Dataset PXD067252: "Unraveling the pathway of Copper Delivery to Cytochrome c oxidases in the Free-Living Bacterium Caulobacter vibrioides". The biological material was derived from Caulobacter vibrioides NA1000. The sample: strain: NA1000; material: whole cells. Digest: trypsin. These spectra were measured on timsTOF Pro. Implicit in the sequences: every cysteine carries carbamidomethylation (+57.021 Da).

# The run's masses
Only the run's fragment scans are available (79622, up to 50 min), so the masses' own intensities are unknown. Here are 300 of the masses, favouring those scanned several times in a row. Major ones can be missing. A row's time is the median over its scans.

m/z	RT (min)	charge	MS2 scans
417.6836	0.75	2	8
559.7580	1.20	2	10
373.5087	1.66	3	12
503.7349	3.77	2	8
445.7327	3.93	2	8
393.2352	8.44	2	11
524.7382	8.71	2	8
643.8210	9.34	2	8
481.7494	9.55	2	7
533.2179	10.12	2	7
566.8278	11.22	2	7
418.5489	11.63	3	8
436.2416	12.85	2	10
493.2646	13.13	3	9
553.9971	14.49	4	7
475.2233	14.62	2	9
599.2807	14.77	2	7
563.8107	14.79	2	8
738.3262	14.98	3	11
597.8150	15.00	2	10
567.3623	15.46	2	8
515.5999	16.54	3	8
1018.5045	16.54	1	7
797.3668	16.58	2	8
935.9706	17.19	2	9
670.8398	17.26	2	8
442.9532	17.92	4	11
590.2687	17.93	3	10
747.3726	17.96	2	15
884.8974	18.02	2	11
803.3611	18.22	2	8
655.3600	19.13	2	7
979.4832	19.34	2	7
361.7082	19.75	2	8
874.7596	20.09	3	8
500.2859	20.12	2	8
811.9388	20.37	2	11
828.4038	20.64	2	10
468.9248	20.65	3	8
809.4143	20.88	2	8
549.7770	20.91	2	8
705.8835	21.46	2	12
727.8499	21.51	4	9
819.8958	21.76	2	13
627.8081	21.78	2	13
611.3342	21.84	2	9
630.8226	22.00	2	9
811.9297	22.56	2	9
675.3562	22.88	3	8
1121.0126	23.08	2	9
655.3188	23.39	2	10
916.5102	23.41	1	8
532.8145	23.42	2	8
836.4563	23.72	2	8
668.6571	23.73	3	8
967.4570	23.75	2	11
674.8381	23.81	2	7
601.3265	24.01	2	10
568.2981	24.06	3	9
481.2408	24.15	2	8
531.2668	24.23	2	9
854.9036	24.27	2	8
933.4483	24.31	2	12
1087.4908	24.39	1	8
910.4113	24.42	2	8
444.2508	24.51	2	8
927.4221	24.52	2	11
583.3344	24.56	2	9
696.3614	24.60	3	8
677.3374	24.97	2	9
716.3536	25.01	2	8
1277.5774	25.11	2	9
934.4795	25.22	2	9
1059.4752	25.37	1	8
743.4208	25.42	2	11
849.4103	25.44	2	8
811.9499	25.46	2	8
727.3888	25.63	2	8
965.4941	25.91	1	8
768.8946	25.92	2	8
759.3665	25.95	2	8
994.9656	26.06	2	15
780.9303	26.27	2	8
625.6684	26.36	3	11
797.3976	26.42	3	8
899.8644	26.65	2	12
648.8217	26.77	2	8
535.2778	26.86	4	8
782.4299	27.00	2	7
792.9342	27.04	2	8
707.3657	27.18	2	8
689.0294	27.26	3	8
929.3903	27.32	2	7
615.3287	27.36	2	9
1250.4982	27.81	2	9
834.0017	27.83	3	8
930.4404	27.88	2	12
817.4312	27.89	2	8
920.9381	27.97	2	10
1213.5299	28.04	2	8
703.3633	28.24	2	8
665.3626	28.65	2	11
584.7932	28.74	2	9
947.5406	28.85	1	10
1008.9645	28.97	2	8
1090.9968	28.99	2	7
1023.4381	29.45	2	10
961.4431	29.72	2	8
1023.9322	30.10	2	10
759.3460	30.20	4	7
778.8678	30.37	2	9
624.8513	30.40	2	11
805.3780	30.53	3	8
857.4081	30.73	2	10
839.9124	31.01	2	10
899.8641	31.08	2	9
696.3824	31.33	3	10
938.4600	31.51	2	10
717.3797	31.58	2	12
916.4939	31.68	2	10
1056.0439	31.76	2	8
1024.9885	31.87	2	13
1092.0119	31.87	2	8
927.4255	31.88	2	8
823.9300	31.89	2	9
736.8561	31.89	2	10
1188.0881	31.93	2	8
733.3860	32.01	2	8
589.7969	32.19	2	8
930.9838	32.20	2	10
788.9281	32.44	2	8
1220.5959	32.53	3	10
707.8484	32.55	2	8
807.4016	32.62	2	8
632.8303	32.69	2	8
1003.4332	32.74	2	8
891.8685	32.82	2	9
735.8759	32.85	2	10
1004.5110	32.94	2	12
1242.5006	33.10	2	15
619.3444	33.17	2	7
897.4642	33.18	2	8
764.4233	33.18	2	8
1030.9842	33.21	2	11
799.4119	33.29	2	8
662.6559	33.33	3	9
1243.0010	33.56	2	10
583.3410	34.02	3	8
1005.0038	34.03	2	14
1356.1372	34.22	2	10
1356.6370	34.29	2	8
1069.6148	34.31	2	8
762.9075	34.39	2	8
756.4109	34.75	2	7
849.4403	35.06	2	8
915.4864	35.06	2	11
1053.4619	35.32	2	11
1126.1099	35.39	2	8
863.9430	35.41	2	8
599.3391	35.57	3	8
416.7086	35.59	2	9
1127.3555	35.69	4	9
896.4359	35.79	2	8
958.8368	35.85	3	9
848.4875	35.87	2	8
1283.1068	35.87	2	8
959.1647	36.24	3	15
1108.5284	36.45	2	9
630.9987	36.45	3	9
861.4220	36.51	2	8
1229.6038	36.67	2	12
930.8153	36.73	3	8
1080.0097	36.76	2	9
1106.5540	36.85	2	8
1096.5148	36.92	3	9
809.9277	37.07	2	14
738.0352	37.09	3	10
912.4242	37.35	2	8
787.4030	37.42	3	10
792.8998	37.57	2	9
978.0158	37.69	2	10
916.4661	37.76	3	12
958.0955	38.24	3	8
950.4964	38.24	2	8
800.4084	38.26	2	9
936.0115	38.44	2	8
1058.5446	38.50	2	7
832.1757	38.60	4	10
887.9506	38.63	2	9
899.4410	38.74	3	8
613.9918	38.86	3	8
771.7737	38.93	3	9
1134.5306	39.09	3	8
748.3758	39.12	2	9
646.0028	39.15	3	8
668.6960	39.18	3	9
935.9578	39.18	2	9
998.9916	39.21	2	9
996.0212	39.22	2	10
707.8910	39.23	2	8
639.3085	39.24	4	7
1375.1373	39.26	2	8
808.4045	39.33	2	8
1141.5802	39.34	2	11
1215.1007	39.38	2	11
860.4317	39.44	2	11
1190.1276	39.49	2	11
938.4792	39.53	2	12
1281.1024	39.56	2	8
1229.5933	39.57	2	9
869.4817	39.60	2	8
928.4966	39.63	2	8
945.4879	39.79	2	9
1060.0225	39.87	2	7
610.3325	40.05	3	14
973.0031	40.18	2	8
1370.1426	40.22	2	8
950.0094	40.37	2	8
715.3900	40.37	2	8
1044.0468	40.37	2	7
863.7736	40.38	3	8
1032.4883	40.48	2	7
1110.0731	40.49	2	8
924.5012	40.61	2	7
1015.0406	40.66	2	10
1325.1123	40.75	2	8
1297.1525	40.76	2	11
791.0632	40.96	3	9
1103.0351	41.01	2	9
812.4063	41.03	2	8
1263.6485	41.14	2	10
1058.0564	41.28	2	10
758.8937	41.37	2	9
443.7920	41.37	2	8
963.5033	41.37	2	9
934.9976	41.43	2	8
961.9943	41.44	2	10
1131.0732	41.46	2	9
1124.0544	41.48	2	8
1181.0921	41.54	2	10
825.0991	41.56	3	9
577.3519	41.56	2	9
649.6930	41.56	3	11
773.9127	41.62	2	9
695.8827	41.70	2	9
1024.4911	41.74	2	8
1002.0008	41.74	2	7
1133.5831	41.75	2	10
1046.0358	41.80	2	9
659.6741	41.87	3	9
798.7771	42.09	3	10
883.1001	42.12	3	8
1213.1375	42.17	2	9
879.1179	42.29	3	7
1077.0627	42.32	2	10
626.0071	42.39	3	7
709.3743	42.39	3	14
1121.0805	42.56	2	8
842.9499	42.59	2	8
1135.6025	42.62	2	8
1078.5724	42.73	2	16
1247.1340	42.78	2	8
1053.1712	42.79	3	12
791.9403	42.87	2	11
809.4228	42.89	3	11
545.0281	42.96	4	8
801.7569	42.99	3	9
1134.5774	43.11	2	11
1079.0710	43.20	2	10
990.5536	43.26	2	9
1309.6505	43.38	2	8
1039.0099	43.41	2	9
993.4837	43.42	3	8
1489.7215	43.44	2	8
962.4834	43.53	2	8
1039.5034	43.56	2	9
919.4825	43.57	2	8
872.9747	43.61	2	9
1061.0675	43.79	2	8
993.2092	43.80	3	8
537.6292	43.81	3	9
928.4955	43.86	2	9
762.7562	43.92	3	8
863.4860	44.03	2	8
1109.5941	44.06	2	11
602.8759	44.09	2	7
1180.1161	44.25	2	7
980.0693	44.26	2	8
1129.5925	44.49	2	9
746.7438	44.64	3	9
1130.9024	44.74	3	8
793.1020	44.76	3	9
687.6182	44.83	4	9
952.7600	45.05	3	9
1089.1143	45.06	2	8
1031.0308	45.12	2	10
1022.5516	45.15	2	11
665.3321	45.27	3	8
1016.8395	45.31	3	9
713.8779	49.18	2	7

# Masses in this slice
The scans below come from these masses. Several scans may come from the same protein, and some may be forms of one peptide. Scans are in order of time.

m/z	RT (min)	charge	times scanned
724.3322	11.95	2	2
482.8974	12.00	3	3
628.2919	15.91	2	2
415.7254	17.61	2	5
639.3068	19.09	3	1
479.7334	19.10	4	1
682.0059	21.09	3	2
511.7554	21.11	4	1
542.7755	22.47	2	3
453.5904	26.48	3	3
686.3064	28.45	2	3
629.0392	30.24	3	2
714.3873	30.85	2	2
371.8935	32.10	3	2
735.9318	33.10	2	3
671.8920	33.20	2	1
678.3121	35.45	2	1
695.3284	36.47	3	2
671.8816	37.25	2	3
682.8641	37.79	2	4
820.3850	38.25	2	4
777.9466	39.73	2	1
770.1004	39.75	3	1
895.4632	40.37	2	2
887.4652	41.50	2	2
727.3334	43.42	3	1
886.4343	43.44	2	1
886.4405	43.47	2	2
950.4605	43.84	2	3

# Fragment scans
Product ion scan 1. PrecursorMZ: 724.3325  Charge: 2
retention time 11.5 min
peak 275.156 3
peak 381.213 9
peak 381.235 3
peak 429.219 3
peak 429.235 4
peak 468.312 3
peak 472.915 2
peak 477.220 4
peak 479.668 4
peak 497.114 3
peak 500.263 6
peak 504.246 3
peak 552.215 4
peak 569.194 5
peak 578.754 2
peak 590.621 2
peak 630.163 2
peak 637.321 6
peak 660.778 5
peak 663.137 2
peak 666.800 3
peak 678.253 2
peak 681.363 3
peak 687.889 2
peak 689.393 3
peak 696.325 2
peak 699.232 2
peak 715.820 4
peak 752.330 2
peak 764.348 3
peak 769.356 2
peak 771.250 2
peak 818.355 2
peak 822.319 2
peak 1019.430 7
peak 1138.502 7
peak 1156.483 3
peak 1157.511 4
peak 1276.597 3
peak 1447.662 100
ID: KYHAHDEAN(deam)AYK, high
Peak labels: 381.21 = y3, 429.22 = b3, 500.26 = b4, 578.75 = y10^2+, 637.32 = b5, 696.33 = y6, 715.82 = prec-17^2+, 1019.43 = y9, 1138.50 = b10, 1156.48 = y10, 1447.66 = prec

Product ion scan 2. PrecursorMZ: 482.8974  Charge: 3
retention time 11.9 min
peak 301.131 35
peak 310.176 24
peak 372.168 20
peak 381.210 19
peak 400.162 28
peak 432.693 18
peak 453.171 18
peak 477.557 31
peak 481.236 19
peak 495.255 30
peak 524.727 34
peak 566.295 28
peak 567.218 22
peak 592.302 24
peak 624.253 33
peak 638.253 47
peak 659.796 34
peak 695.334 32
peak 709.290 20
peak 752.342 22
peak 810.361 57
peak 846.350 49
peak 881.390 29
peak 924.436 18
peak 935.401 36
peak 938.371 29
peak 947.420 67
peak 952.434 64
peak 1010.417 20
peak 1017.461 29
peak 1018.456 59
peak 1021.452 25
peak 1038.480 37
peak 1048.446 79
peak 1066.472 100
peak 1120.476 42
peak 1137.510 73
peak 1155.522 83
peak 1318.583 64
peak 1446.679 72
Compared with scan 1, the neutral mass is about 0.98 Da lighter. Shared peaks include that scan's y3. Moved by the same mass: scan 1's b10 to 1137.51, y6 to 695.33, y9 to 1018.46, y10 to 1155.52.
ID: KYHAHDEANAYK, very high
Peak labels: 301.13 = int. YH, 310.18 = y2, 372.17 = int. YHA, 381.21 = y3, 453.17 = int. AHDE, 495.26 = y4, 524.73 = b9-18^2+, 566.30 = y5, 659.80 = y11^2+, 695.33 = y6, 752.34 = b6, 810.36 = y7, 881.39 = b7, 924.44 = a8, 935.40 = b8-17, 947.42 = y8, 952.43 = b8, 1018.46 = y9, 1038.48 = a9, 1048.45 = b9-18, 1066.47 = b9, 1120.48 = b10-17, 1137.51 = b10, 1155.52 = y10, 1318.58 = y11, 1446.68 = prec

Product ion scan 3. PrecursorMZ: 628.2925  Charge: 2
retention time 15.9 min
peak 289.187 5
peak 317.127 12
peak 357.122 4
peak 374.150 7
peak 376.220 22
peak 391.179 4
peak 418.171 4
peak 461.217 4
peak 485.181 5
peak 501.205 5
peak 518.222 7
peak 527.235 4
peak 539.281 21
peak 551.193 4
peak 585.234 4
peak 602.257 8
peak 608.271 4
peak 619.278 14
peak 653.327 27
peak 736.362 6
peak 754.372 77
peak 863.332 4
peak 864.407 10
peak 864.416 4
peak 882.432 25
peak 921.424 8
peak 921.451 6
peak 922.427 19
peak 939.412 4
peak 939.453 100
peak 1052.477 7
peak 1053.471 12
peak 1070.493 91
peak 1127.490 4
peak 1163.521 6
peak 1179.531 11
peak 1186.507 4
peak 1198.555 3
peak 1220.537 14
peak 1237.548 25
ID: GQMGQTNYSAAK, very high
Peak labels: 289.19 = y3, 317.13 = b3, 357.12 = b4-17, 374.15 = b4, 376.22 = y4, 485.18 = b5-17, 527.24 = y10-17^2+, 539.28 = y5, 619.28 = prec-18^2+, 653.33 = y6, 736.36 = y7-18, 754.37 = y7, 863.33 = b8-17, 864.42 = y8-18, 882.43 = y8, 921.45 = y9-18, 922.43 = y9-17, 939.45 = y9, 1052.48 = y10-18, 1053.47 = y10-17, 1070.49 = y10, 1198.56 = y11

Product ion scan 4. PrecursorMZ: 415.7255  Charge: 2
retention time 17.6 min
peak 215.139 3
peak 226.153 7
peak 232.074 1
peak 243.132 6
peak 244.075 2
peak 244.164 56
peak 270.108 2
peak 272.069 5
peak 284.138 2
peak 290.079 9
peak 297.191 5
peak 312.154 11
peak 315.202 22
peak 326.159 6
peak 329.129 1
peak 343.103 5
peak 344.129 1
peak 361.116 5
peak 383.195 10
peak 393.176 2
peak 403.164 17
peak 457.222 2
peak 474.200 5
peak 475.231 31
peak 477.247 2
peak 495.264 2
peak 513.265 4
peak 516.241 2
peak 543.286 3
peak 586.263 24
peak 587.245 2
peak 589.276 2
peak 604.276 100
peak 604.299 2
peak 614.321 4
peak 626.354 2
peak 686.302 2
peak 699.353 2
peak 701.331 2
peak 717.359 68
ID: IIECAPK, very high
Peak labels: 215.14 = int. IE-28, 226.15 = y2-18, 232.07 = int. CA, 243.13 = int. IE, 244.16 = y2, 272.07 = int. EC-18, 290.08 = int. EC, 297.19 = y3-18, 315.20 = y3, 329.13 = int. CAP, 343.10 = int. ECA-18, 361.12 = int. ECA, 403.16 = int. IEC, 457.22 = y4-18, 474.20 = int. IECA, 475.23 = y4, 516.24 = b4, 586.26 = y5-18, 587.25 = y5-17, 604.28 = y5, 699.35 = y6-18, 717.36 = y6

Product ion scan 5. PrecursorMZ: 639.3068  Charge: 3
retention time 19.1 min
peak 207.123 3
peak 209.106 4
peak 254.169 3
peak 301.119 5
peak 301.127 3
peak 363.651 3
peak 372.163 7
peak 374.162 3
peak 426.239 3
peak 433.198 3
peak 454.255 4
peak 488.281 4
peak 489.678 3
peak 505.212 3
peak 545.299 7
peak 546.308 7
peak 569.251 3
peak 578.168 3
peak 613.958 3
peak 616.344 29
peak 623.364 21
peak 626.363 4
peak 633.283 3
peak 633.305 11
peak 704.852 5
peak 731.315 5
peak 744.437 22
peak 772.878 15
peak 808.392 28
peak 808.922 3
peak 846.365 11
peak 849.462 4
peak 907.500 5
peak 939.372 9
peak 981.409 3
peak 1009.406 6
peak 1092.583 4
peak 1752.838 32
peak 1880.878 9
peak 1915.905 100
ID: YHAHDEANAYKAGEAIR, very high
Peak labels: 301.13 = b2, 372.16 = b3, 454.26 = y8^2+, 488.28 = y4, 505.21 = b9^2+, 545.30 = y5, 616.34 = y6, 633.31 = prec-18^3+, 744.44 = y7, 772.88 = y14^2+, 808.39 = y15^2+, 907.50 = y8, 1009.41 = b9, 1092.58 = y10, 1752.84 = y16, 1915.91 = prec

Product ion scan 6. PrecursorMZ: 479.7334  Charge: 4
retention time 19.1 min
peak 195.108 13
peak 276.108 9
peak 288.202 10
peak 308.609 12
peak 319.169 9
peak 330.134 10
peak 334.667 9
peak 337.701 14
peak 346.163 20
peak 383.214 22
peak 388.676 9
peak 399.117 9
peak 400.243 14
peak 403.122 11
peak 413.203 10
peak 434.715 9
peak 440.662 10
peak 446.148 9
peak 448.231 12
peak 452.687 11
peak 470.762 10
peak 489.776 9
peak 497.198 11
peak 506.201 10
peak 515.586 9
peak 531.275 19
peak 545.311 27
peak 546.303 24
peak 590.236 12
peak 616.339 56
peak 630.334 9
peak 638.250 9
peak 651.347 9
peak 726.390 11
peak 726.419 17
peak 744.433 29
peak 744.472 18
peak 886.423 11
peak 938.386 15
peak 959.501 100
Same neutral mass as scan 5, at another charge and at about the same time. Recurring here: that scan's y5, y6 and y7.
ID: YHAHDEANAYKAGEAIR, high
Peak labels: 288.20 = y2, 346.16 = int. HAH, 489.78 = y9^2+, 515.59 = y14^3+, 545.31 = y5, 616.34 = y6, 726.42 = y7-18, 744.43 = y7, 938.39 = b8

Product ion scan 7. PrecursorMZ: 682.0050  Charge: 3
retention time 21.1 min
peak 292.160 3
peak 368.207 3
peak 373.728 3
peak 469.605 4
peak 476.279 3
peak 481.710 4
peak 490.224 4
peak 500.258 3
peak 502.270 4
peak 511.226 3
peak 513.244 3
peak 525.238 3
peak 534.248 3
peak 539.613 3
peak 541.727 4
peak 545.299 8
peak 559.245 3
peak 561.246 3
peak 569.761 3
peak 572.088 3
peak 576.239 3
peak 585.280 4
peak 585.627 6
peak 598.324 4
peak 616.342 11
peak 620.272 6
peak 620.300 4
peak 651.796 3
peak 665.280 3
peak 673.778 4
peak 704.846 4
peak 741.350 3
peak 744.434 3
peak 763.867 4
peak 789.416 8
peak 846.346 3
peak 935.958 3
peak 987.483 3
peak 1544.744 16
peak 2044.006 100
Relative to scan 6, the neutral mass is about 128.09 Da heavier. Recurring here: that scan's y5, y6 and y7.
ID: KYHAHDEANAYKAGEAIR, low
Peak labels: 500.26 = b4, 545.30 = y5, 598.32 = y6-18, 616.34 = y6, 620.30 = b5-17, 741.35 = b13-18^2+, 744.43 = y7, 763.87 = y14-18^2+, 1544.74 = y14, 2044.01 = prec

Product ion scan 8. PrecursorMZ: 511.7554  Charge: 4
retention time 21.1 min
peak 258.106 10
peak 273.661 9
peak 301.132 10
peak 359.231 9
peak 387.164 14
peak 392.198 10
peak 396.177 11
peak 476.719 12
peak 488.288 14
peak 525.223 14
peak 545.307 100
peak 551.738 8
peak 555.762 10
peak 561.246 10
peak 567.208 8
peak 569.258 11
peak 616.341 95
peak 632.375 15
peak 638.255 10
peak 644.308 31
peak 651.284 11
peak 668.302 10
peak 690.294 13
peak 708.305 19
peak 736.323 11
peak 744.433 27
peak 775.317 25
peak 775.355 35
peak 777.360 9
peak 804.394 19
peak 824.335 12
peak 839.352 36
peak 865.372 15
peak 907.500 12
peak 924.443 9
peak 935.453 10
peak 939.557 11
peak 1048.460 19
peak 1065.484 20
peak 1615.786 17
Against scan 6, the neutral mass is about 128.09 Da heavier. Shared peaks include scan 6's y5, y6 and y7.
ID: KYHAHDEANAYKAGEAIR, high
Peak labels: 301.13 = int. YH, 476.72 = b8^2+, 488.29 = y4, 525.22 = b9-17^2+, 545.31 = y5, 569.26 = b10^2+, 616.34 = y6, 744.43 = y7, 907.50 = y8, 935.45 = b17^2+, 1048.46 = b9-18, 1615.79 = y15

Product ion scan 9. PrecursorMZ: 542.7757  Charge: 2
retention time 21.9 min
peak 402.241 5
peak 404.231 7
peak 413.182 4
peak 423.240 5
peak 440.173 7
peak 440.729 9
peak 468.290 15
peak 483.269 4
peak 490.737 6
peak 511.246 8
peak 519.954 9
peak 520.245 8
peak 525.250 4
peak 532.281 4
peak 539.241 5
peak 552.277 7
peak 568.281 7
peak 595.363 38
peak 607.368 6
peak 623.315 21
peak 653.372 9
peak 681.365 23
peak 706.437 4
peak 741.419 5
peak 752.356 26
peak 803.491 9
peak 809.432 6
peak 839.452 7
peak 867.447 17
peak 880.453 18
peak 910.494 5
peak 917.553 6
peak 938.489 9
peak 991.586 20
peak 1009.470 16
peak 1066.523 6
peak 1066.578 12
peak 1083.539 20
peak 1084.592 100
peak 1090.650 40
ID: GFKEAEFTR, very high
Peak labels: 440.73 = y7^2+, 552.28 = y4, 623.32 = y5, 752.36 = y6, 880.45 = y7
Looks chimeric with: EGRPAGIWAK (2+), giving 404.23 = y3, 568.28 = b6, 681.37 = b7, 867.45 = b8, 938.49 = b9

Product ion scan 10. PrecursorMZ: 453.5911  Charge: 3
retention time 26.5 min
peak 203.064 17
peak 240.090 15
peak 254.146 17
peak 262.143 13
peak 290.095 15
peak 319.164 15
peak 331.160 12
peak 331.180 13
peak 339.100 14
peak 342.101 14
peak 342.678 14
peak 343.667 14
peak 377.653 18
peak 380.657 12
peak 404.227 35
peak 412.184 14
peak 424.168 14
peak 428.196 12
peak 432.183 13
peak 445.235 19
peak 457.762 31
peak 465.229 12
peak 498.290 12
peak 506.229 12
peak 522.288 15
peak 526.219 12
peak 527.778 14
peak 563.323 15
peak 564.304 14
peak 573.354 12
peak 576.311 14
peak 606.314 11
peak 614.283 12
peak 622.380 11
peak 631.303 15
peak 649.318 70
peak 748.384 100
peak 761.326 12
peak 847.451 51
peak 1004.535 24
ID: ILEGVVVSDKGDK, high
Peak labels: 262.14 = y2, 319.16 = y3, 631.30 = y6-18, 649.32 = y6, 748.38 = y7, 847.45 = y8

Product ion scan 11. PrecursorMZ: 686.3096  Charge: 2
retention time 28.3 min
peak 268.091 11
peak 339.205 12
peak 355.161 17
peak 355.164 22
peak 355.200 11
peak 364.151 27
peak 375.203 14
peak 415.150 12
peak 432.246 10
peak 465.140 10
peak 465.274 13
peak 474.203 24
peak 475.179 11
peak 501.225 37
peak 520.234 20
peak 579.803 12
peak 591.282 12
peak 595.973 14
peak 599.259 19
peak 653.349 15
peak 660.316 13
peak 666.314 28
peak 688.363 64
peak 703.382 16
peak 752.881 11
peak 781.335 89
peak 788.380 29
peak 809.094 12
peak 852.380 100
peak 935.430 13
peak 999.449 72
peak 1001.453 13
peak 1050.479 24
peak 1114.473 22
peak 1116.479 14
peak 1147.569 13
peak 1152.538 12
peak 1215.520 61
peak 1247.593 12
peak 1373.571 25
ID: GVTDFADM(ox)SDVAK, very high
Peak labels: 355.16 = b4-18, 364.15 = int. TDF, 432.25 = y4, 520.23 = b5, 591.28 = b6, 599.26 = y11-18^2+, 666.31 = y6, 781.34 = y7, 788.38 = y8-64, 852.38 = y8, 999.45 = y9, 1050.48 = y10-64, 1114.47 = y10, 1215.52 = y11

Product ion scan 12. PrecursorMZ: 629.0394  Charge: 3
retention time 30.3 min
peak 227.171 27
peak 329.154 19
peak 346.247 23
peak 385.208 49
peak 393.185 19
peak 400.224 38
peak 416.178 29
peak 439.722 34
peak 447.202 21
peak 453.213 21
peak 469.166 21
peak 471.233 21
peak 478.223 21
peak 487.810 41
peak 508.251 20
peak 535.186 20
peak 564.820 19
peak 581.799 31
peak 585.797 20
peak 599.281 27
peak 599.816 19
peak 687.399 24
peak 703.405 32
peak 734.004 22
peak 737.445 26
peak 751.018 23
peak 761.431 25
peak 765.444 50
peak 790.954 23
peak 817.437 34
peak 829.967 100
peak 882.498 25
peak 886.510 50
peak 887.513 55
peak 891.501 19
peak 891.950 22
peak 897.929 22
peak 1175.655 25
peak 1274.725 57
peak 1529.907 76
ID: ILEGVVVSDKGDKTVVVK, high
Peak labels: 227.17 = b2, 385.21 = int. EGVV, 416.18 = int. DKGD, 687.40 = y13^2+, 765.44 = y15^2+, 829.97 = y16^2+, 886.51 = y17^2+, 1175.66 = y11, 1274.73 = y12

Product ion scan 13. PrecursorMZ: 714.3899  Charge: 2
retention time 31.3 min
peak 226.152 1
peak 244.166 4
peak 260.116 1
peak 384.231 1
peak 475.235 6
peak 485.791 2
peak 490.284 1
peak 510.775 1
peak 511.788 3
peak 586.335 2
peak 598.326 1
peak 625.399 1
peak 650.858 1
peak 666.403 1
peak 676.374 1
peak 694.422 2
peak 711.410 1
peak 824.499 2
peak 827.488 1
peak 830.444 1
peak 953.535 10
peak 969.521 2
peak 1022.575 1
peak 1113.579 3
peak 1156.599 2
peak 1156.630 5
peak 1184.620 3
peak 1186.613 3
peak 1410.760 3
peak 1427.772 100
Against scan 4, this peptide measures about 597.33 Da heavier. The peaks in common include scan 4's y2 and y4. Moved by the same mass: scan 4's b4 to 1113.58 (b10 here).
ID: AGEAIRIIECAPK, very high
Peak labels: 244.17 = y2, 475.24 = y4, 598.33 = b6, 711.41 = b7, 824.50 = b8, 830.44 = y7, 953.54 = b9, 969.52 = y8-17, 1113.58 = b10, 1184.62 = b11, 1427.77 = prec

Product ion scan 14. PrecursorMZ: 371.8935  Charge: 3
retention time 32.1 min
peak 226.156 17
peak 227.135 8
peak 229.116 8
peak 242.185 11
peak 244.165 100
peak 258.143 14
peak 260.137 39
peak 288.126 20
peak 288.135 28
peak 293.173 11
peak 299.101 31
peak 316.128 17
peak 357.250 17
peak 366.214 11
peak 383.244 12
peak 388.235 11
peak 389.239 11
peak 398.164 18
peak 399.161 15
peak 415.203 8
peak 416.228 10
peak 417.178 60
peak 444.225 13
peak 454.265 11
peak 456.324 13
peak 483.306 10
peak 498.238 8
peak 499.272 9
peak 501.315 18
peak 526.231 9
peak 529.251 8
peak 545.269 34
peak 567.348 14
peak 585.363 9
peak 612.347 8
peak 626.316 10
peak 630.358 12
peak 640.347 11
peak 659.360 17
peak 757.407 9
ID: LKTWEVLPK, very high
Peak labels: 226.16 = y2-18, 227.14 = y2-17, 242.19 = b2, 244.17 = y2, 357.25 = y3, 366.21 = prec-17^3+, 416.23 = int. KTW, 417.18 = int. TWE, 456.32 = y4, 545.27 = int. KTWE, 567.35 = y5-18, 585.36 = y5, 640.35 = b5-18

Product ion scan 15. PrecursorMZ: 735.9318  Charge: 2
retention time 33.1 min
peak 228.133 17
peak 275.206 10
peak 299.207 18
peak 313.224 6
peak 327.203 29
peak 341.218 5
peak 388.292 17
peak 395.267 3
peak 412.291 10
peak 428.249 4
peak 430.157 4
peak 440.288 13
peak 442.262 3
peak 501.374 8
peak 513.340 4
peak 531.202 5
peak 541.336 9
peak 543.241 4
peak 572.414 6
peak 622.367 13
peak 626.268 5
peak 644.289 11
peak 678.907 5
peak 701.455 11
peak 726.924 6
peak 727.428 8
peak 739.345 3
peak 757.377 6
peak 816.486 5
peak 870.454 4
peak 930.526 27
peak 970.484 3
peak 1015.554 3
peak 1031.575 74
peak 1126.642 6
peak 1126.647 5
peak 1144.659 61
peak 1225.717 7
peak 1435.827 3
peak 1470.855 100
ID: GGLVLTNDEAIIKK, very high
Peak labels: 228.13 = b3, 275.21 = y2, 299.21 = a4, 327.20 = b4, 388.29 = y3, 412.29 = a5, 428.25 = int. VLTN, 430.16 = int. NDEA, 440.29 = b5, 501.37 = y4, 513.34 = a6, 541.34 = b6, 572.41 = y5, 622.37 = y11^2+, 678.91 = y12^2+, 701.46 = y6, 726.92 = prec-18^2+, 727.43 = prec-18^2+ M+1, 816.49 = y7, 930.53 = y8, 970.48 = b10, 1031.58 = y9, 1126.65 = y10-18, 1144.66 = y10, 1225.72 = y11-18, 1470.86 = prec

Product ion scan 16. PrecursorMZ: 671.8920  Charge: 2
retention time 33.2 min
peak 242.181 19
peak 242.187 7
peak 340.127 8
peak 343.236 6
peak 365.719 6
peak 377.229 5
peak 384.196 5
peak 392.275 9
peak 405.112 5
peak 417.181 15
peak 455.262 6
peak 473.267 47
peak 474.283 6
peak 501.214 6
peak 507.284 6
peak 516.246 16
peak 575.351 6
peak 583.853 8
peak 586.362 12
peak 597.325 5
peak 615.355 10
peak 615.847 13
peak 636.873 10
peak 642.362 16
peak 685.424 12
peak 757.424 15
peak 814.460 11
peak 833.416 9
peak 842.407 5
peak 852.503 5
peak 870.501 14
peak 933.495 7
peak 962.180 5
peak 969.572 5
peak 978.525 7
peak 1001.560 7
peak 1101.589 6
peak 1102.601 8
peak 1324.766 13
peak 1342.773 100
Against scan 14, this peptide measures about 229.11 Da heavier. Recurring here: that scan's b2. Moved by the same mass: scan 14's y2 to 473.27 (y5 here), y3 to 586.36 (y6 here), y4 to 685.42 (y7 here), y5 to 814.46 (y8 here).
ID: LKTWEVLPKASA, very high
Peak labels: 242.19 = b2, 343.24 = b3, 455.26 = y5-18, 473.27 = y5, 516.25 = int. TWEV, 583.85 = b10^2+, 586.36 = y6, 615.36 = y11^2+, 685.42 = y7, 757.42 = b6, 814.46 = y8, 852.50 = b7-18, 870.50 = b7, 1101.59 = y10, 1342.77 = prec

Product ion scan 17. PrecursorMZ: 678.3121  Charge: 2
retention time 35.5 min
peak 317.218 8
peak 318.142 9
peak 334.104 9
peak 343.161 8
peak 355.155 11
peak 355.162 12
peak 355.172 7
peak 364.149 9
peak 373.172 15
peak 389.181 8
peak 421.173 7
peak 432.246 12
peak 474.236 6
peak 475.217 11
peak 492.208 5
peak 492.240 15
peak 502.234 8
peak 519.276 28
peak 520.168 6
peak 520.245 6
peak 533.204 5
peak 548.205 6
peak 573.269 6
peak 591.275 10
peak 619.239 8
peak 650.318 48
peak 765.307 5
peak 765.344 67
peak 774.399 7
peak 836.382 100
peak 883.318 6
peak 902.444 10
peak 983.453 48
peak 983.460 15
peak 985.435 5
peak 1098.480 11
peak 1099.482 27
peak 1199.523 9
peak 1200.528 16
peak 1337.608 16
Compared with scan 11, this peptide measures about 16.00 Da lighter. Shared peaks include scan 11's b5, b6 and y4. Moved by the same mass: scan 11's y6 to 650.32, y7 to 765.34, y8 to 836.38, y9 to 983.45, y10 to 1098.48.
ID: GVTDFADMSDVAK, very high
Peak labels: 317.22 = y3, 334.10 = int. DMS, 355.16 = b4-18, 364.15 = int. TDF, 373.17 = b4, 432.25 = y4, 502.23 = b5-18, 519.28 = y5, 520.25 = b5, 573.27 = b6-18, 591.28 = b6, 650.32 = y6, 765.34 = y7, 836.38 = y8, 983.45 = y9, 1098.48 = y10, 1199.52 = y11

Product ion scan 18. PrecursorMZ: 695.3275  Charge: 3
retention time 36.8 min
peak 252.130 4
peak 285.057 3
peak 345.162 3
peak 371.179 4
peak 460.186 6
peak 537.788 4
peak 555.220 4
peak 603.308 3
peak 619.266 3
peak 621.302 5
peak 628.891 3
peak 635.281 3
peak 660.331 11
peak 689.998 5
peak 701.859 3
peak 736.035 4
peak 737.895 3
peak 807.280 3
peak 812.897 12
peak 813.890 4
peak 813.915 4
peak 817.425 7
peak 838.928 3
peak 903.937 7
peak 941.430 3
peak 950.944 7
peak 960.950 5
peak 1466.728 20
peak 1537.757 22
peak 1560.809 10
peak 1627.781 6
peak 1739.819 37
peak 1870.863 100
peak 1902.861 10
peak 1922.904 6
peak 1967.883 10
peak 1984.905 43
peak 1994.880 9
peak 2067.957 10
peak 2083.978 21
ID: VNMDSAFNMTRPVIEGM(ox)R, very high
Peak labels: 345.16 = b3, 460.19 = b4, 537.79 = y9^2+, 603.31 = y10^2+, 621.30 = y5, 660.33 = y11^2+, 812.90 = y14^2+, 817.43 = y7, 1466.73 = y12, 1537.76 = y13, 1739.82 = y15, 1870.86 = y16, 1967.88 = y17-17, 1984.91 = y17, 2083.98 = prec

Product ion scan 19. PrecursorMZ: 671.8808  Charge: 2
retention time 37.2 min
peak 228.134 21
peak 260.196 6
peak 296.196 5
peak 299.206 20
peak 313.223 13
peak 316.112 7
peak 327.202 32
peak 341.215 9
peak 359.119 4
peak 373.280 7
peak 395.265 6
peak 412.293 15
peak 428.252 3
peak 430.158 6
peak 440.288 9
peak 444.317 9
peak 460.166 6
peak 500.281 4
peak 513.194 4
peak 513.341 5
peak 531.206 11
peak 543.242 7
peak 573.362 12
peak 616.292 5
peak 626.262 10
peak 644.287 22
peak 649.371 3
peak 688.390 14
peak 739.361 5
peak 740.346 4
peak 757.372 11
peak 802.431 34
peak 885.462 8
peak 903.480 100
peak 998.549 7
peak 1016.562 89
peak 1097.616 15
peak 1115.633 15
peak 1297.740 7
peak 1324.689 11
Compared with scan 15, the neutral mass is about 128.10 Da lighter. The peaks in common include that scan's b3, b4 and b5. Shifted by that mass: that scan's y3 to 260.20 (y2 here), y4 to 373.28 (y3 here), y5 to 444.32 (y4 here), y6 to 573.36 (y5 here), y7 to 688.39 (y6 here).
ID: GGLVLTNDEAIIK, very high
Peak labels: 228.13 = b3, 260.20 = y2, 299.21 = a4, 316.11 = int. DEA, 327.20 = b4, 359.12 = int. NDE, 373.28 = y3, 412.29 = a5, 428.25 = int. VLTN, 430.16 = int. NDEA, 440.29 = b5, 444.32 = y4, 460.17 = int. TNDE, 573.36 = y5, 688.39 = y6, 802.43 = y7, 885.46 = y8-18, 903.48 = y8, 998.55 = y9-18, 1016.56 = y9, 1097.62 = y10-18, 1115.63 = y10

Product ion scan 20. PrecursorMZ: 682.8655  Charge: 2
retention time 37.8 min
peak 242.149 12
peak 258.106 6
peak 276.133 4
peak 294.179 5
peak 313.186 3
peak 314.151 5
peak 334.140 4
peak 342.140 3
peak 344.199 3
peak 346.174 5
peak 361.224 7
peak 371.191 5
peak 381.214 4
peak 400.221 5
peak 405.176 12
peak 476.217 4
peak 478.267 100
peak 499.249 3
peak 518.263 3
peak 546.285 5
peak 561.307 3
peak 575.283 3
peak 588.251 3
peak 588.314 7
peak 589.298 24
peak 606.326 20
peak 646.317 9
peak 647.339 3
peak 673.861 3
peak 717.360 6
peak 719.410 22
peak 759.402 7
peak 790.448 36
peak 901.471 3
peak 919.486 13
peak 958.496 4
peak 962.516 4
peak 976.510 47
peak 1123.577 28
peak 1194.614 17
ID: AVAFGEALQPSFK, very high
Peak labels: 242.15 = b3, 258.11 = int. GEA, 276.13 = int. AFG, 294.18 = y2, 313.19 = int. ALQ, 334.14 = int. FGE, 371.19 = int. GEAL, 381.21 = y3, 405.18 = int. AFGE, 478.27 = y4, 575.28 = b6, 588.31 = y5-18, 589.30 = y5-17, 606.33 = y5, 646.32 = b7, 647.34 = y12^2+, 673.86 = prec-18^2+, 719.41 = y6, 759.40 = b8, 790.45 = y7, 901.47 = y8-18, 919.49 = y8, 958.50 = y9-18, 976.51 = y9, 1123.58 = y10, 1194.61 = y11

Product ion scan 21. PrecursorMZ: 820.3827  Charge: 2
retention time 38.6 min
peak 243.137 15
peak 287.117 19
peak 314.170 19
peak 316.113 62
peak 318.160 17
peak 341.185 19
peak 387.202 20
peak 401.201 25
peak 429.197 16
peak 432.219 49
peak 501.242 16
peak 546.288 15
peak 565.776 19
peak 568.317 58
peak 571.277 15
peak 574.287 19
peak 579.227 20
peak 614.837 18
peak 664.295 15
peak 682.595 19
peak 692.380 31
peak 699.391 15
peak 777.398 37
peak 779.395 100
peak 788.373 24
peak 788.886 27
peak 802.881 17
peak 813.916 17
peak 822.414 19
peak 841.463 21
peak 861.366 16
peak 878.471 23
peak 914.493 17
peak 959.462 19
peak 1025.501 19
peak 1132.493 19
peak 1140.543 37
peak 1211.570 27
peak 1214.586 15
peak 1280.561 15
ID: GEEIADM(ox)VSFLAGER, very high
Peak labels: 314.17 = int. EIA, 316.11 = b3, 401.20 = a4, 429.20 = b4, 432.22 = y4, 779.40 = y7, 861.37 = b8, 878.47 = y8, 1025.50 = y9, 1140.54 = y10, 1211.57 = y11

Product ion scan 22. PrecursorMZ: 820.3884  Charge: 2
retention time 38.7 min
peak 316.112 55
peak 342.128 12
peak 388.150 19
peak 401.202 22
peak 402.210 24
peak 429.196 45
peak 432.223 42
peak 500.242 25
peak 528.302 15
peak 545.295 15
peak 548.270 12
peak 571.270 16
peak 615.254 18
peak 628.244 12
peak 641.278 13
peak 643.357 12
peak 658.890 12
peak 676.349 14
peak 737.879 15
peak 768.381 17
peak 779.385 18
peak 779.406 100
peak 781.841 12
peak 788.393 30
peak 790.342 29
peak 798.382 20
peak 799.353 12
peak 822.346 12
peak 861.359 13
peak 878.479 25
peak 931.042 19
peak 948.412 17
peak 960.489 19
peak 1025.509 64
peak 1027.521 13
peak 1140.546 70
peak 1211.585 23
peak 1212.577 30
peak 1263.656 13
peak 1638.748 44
Same precursor as scan 21 and at about the same time. Recurring here: scan 21's b4, b8, y4, y7, y8, y9, y10 and y11.
ID: GEEIADM(ox)VSFLAGER, very high
Peak labels: 316.11 = b3, 401.20 = a4, 429.20 = b4, 432.22 = y4, 500.24 = b5, 545.30 = y5, 615.25 = b6, 779.41 = y7, 861.36 = b8, 878.48 = y8, 948.41 = b9, 1025.51 = y9, 1140.55 = y10, 1211.59 = y11

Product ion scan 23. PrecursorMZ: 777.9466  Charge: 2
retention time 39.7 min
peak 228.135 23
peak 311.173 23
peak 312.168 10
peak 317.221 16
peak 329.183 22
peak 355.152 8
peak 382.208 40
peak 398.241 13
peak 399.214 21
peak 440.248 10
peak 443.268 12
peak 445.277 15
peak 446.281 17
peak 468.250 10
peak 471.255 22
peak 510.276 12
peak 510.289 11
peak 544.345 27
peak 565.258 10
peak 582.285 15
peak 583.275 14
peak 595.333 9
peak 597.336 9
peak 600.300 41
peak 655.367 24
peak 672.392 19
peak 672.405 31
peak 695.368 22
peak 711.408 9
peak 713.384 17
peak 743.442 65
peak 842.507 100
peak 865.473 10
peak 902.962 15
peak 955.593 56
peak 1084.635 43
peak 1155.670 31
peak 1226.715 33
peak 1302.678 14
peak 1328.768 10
ID: NLTAAEIVAQVQVAK, very high
Peak labels: 228.14 = b2, 311.17 = b3-18, 317.22 = y3, 329.18 = b3, 382.21 = b4-18, 398.24 = int. VAQV, 445.28 = y4, 471.26 = b5, 544.35 = y5, 582.29 = b6-18, 583.28 = b6-17, 600.30 = b6, 672.41 = y6, 695.37 = b7-18, 713.38 = b7, 743.44 = y7, 842.51 = y8, 865.47 = b9-18, 955.59 = y9, 1084.64 = y10, 1155.67 = y11, 1226.72 = y12

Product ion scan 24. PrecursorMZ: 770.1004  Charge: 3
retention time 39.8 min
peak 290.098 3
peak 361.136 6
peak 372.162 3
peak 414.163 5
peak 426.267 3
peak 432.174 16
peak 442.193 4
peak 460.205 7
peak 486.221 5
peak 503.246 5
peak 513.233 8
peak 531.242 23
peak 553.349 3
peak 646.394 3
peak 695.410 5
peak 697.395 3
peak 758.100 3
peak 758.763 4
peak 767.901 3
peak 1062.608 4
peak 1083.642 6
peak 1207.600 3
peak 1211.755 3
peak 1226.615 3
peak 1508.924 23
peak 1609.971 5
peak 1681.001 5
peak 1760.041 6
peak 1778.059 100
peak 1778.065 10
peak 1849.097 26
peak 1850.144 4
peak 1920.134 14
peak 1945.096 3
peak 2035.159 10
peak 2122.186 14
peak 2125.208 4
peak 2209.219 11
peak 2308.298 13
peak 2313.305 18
ID: VSSDAAPATPVTKPLINLSGLTR, very high
Peak labels: 290.10 = int. SSD, 361.14 = int. SSDA, 442.19 = b5-18, 460.21 = b5, 503.25 = a6, 513.23 = b6-18, 531.24 = b6, 646.39 = y6, 1083.64 = y10, 1211.76 = y11, 1508.92 = y14, 1609.97 = y15, 1681.00 = y16, 1760.04 = y17-18, 1778.06 = y17, 1849.10 = y18, 1920.13 = y19, 2035.16 = y20, 2122.19 = y21, 2209.22 = y22, 2308.30 = prec

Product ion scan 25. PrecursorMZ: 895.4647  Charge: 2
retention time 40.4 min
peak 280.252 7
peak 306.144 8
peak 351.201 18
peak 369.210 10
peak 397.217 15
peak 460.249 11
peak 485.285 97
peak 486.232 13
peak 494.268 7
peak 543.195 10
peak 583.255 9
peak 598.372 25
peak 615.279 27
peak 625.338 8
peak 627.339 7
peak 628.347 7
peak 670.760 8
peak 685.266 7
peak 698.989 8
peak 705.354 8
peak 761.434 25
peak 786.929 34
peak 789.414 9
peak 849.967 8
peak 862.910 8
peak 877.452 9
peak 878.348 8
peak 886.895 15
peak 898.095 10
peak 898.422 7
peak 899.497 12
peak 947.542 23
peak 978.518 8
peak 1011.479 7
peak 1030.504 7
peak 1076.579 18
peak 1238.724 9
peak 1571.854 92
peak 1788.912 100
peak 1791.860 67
ID: M(ox)APGIEVESVYIPGVGR, very high
Peak labels: 485.29 = y5, 486.23 = b5, 598.37 = y6, 615.28 = b6, 761.43 = y7, 947.54 = y9, 1011.48 = b10-18, 1076.58 = y10, 1571.85 = y15

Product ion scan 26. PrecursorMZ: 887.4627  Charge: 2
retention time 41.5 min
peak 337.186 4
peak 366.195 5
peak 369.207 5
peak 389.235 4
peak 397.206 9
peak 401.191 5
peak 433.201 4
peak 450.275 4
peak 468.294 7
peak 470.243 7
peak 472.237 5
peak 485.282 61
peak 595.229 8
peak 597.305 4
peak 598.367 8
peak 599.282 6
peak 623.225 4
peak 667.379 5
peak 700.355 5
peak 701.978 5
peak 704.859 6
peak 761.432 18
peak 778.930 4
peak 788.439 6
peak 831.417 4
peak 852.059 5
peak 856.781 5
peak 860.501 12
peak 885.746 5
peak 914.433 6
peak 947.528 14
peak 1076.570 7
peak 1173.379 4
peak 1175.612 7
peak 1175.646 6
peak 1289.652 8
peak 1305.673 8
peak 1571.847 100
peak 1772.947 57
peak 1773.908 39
Relative to scan 25, this peptide measures about 16.00 Da lighter. Recurring here: that scan's y5, y6, y7, y9, y10 and y15. Shifted by that mass: that scan's b6 to 599.28.
ID: MAPGIEVESVYIPGVGR, very high
Peak labels: 397.21 = int. PGIE, 470.24 = b5, 485.28 = y5, 598.37 = y6, 599.28 = b6, 761.43 = y7, 860.50 = y8, 914.43 = b9, 947.53 = y9, 1076.57 = y10, 1175.65 = y11, 1289.65 = b12, 1571.85 = y15

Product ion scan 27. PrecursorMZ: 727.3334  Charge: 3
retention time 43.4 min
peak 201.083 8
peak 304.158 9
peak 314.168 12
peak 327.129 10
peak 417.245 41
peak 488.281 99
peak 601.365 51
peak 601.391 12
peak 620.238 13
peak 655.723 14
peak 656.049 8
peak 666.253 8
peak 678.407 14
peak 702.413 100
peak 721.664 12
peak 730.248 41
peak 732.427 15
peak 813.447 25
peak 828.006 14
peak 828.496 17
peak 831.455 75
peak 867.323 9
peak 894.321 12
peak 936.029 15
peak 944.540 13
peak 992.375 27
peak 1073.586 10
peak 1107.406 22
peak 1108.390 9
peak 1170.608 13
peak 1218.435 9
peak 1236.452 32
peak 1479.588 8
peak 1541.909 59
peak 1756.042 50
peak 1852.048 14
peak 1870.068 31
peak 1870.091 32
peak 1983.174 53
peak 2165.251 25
ID: YYGGCEYVDEIETIAIER, very high
Peak labels: 304.16 = y2, 314.17 = int. AIE, 417.25 = y3, 488.28 = y4, 601.37 = y5, 702.41 = y6, 730.25 = b6, 813.45 = y7-18, 831.46 = y7, 944.54 = y8, 992.38 = b8, 1073.59 = y9, 1107.41 = b9, 1218.44 = b10-18, 1236.45 = b10

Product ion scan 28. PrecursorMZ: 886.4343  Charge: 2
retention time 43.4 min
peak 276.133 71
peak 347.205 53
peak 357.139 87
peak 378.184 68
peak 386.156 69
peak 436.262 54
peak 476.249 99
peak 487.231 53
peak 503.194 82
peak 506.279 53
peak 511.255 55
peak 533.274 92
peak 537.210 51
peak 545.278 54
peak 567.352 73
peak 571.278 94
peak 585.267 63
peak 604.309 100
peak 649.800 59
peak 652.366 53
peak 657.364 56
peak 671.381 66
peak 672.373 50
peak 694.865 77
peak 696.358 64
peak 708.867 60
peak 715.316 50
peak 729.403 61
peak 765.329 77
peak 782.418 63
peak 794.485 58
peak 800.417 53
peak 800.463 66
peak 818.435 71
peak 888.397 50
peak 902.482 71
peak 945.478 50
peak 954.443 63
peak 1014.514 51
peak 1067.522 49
ID: AGFVTGATLTLNGGQYMA, high
Peak labels: 276.13 = b3, 476.25 = b5, 533.27 = b6, 604.31 = b7, 800.42 = b9-18, 818.44 = b9, 954.44 = y9, 1067.52 = y10

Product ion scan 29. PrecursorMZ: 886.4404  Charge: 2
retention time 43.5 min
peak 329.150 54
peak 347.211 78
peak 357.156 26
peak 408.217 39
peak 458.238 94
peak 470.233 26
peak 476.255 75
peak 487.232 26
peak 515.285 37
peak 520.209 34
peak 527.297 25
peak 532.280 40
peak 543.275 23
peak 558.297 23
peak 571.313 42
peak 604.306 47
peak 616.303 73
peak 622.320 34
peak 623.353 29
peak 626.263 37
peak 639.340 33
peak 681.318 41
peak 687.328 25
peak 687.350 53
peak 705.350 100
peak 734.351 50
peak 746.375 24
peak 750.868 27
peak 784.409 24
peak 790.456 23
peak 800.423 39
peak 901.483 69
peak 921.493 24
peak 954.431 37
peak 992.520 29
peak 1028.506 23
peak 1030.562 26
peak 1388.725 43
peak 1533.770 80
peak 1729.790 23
Same precursor as scan 28 and at about the same time. Shared peaks include that scan's b5, b7 and y9.
ID: AGFVTGATLTLNGGQYMA, high
Peak labels: 458.24 = b5-18, 476.26 = b5, 604.31 = b7, 626.26 = y6, 687.35 = b8-18, 705.35 = b8, 800.42 = b9-18, 901.48 = b10-18, 954.43 = y9, 1388.73 = b15, 1533.77 = b16-18

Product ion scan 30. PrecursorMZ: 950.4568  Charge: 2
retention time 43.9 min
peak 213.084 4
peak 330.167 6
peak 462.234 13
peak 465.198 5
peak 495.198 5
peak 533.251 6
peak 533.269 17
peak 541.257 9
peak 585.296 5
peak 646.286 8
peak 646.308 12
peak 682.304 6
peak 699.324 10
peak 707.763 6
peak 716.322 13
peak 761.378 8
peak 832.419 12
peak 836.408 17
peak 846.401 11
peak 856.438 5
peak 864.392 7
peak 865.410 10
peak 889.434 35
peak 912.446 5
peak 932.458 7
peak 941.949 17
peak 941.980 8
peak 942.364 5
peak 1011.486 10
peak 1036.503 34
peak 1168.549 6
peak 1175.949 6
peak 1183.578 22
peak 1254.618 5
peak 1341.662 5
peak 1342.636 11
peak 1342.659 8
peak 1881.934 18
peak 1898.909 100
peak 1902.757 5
ID: TQTDLSAFFGADLATADR, very high
Peak labels: 213.08 = b2-17, 330.17 = int. TDL, 462.23 = y4, 533.27 = y5, 541.26 = b5-18, 646.31 = b6, 699.32 = b7-18, 761.38 = y7, 832.42 = y8, 846.40 = b8-18, 889.43 = y9, 941.95 = prec-17^2+, 1011.49 = b9, 1036.50 = y10, 1183.58 = y11, 1254.62 = y12, 1341.66 = y13, 1342.66 = y13 M+1

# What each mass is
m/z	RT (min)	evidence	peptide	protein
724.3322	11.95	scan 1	KYHAHDEAN(deam)AYK	rpsQ
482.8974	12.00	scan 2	KYHAHDEANAYK	rpsQ
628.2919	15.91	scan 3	GQMGQTNYSAAK	Acetoacetyl-CoA reductase (A0A0H3C629)
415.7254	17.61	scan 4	IIECAPK	rpsQ
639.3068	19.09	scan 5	YHAHDEANAYKAGEAIR	rpsQ
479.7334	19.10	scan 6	YHAHDEANAYKAGEAIR	rpsQ
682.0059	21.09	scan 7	KYHAHDEANAYKAGEAIR (uncertain)	rpsQ, if the peptide is right
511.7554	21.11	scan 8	KYHAHDEANAYKAGEAIR	rpsQ
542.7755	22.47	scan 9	GFKEAEFTR	glyA
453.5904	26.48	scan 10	ILEGVVVSDKGDK	rpsQ
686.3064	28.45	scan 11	GVTDFADM(ox)SDVAK	rlmN
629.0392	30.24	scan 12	ILEGVVVSDKGDKTVVVK	rpsQ
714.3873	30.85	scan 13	AGEAIRIIECAPK	rpsQ
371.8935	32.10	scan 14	LKTWEVLPK	rpsQ
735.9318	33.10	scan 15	GGLVLTNDEAIIKK	glyA
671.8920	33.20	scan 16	LKTWEVLPKASA	rpsQ
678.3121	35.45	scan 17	GVTDFADMSDVAK	rlmN
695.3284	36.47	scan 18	VNMDSAFNMTRPVIEGM(ox)R	Acetoacetyl-CoA reductase (A0A0H3C629)
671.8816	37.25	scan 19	GGLVLTNDEAIIK	glyA
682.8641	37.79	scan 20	AVAFGEALQPSFK	glyA
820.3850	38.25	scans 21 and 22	GEEIADM(ox)VSFLAGER	Acetoacetyl-CoA reductase (A0A0H3C629)
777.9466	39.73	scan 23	NLTAAEIVAQVQVAK	rlmN
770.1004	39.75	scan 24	VSSDAAPATPVTKPLINLSGLTR	rlmN
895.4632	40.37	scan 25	M(ox)APGIEVESVYIPGVGR	rlmN
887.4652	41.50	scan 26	MAPGIEVESVYIPGVGR	rlmN
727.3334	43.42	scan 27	YYGGCEYVDEIETIAIER	glyA
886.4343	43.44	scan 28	AGFVTGATLTLNGGQYMA	Acetoacetyl-CoA reductase (A0A0H3C629)
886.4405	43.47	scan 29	AGFVTGATLTLNGGQYMA	Acetoacetyl-CoA reductase (A0A0H3C629)
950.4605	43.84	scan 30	TQTDLSAFFGADLATADR	glyA

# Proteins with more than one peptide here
- Scans 1, 2, 4, 5, 6, 8, 10, 12, 13, 14 and 16: 9 peptides of Small ribosomal subunit protein uS17 (rpsQ, B8H4E3). These scans cover residues 5-22, 41-65 and 68-79 of its 79 residues. Scan 7 may belong here too.
- Scans 3, 18, 21, 22, 28 and 29: 4 peptides of Acetoacetyl-CoA reductase (CCNA_00545, A0A0H3C629). These scans cover residues 105-122, 140-151 and 208-240 of its 240 residues.
- Scans 9, 15, 19, 20, 27 and 30: 6 peptides of Serine hydroxymethyltransferase (glyA, Q9A8J6). These scans cover residues 3-20, 71-88, 244-257, 279-291 and 379-387 of its 429 residues.
- Scans 11, 17, 23, 24, 25 and 26: 4 peptides of Dual-specificity RNA methyltransferase RlmN (rlmN, B8GXM4). These scans cover residues 10-32, 65-77, 111-127 and 156-170 of its 404 residues.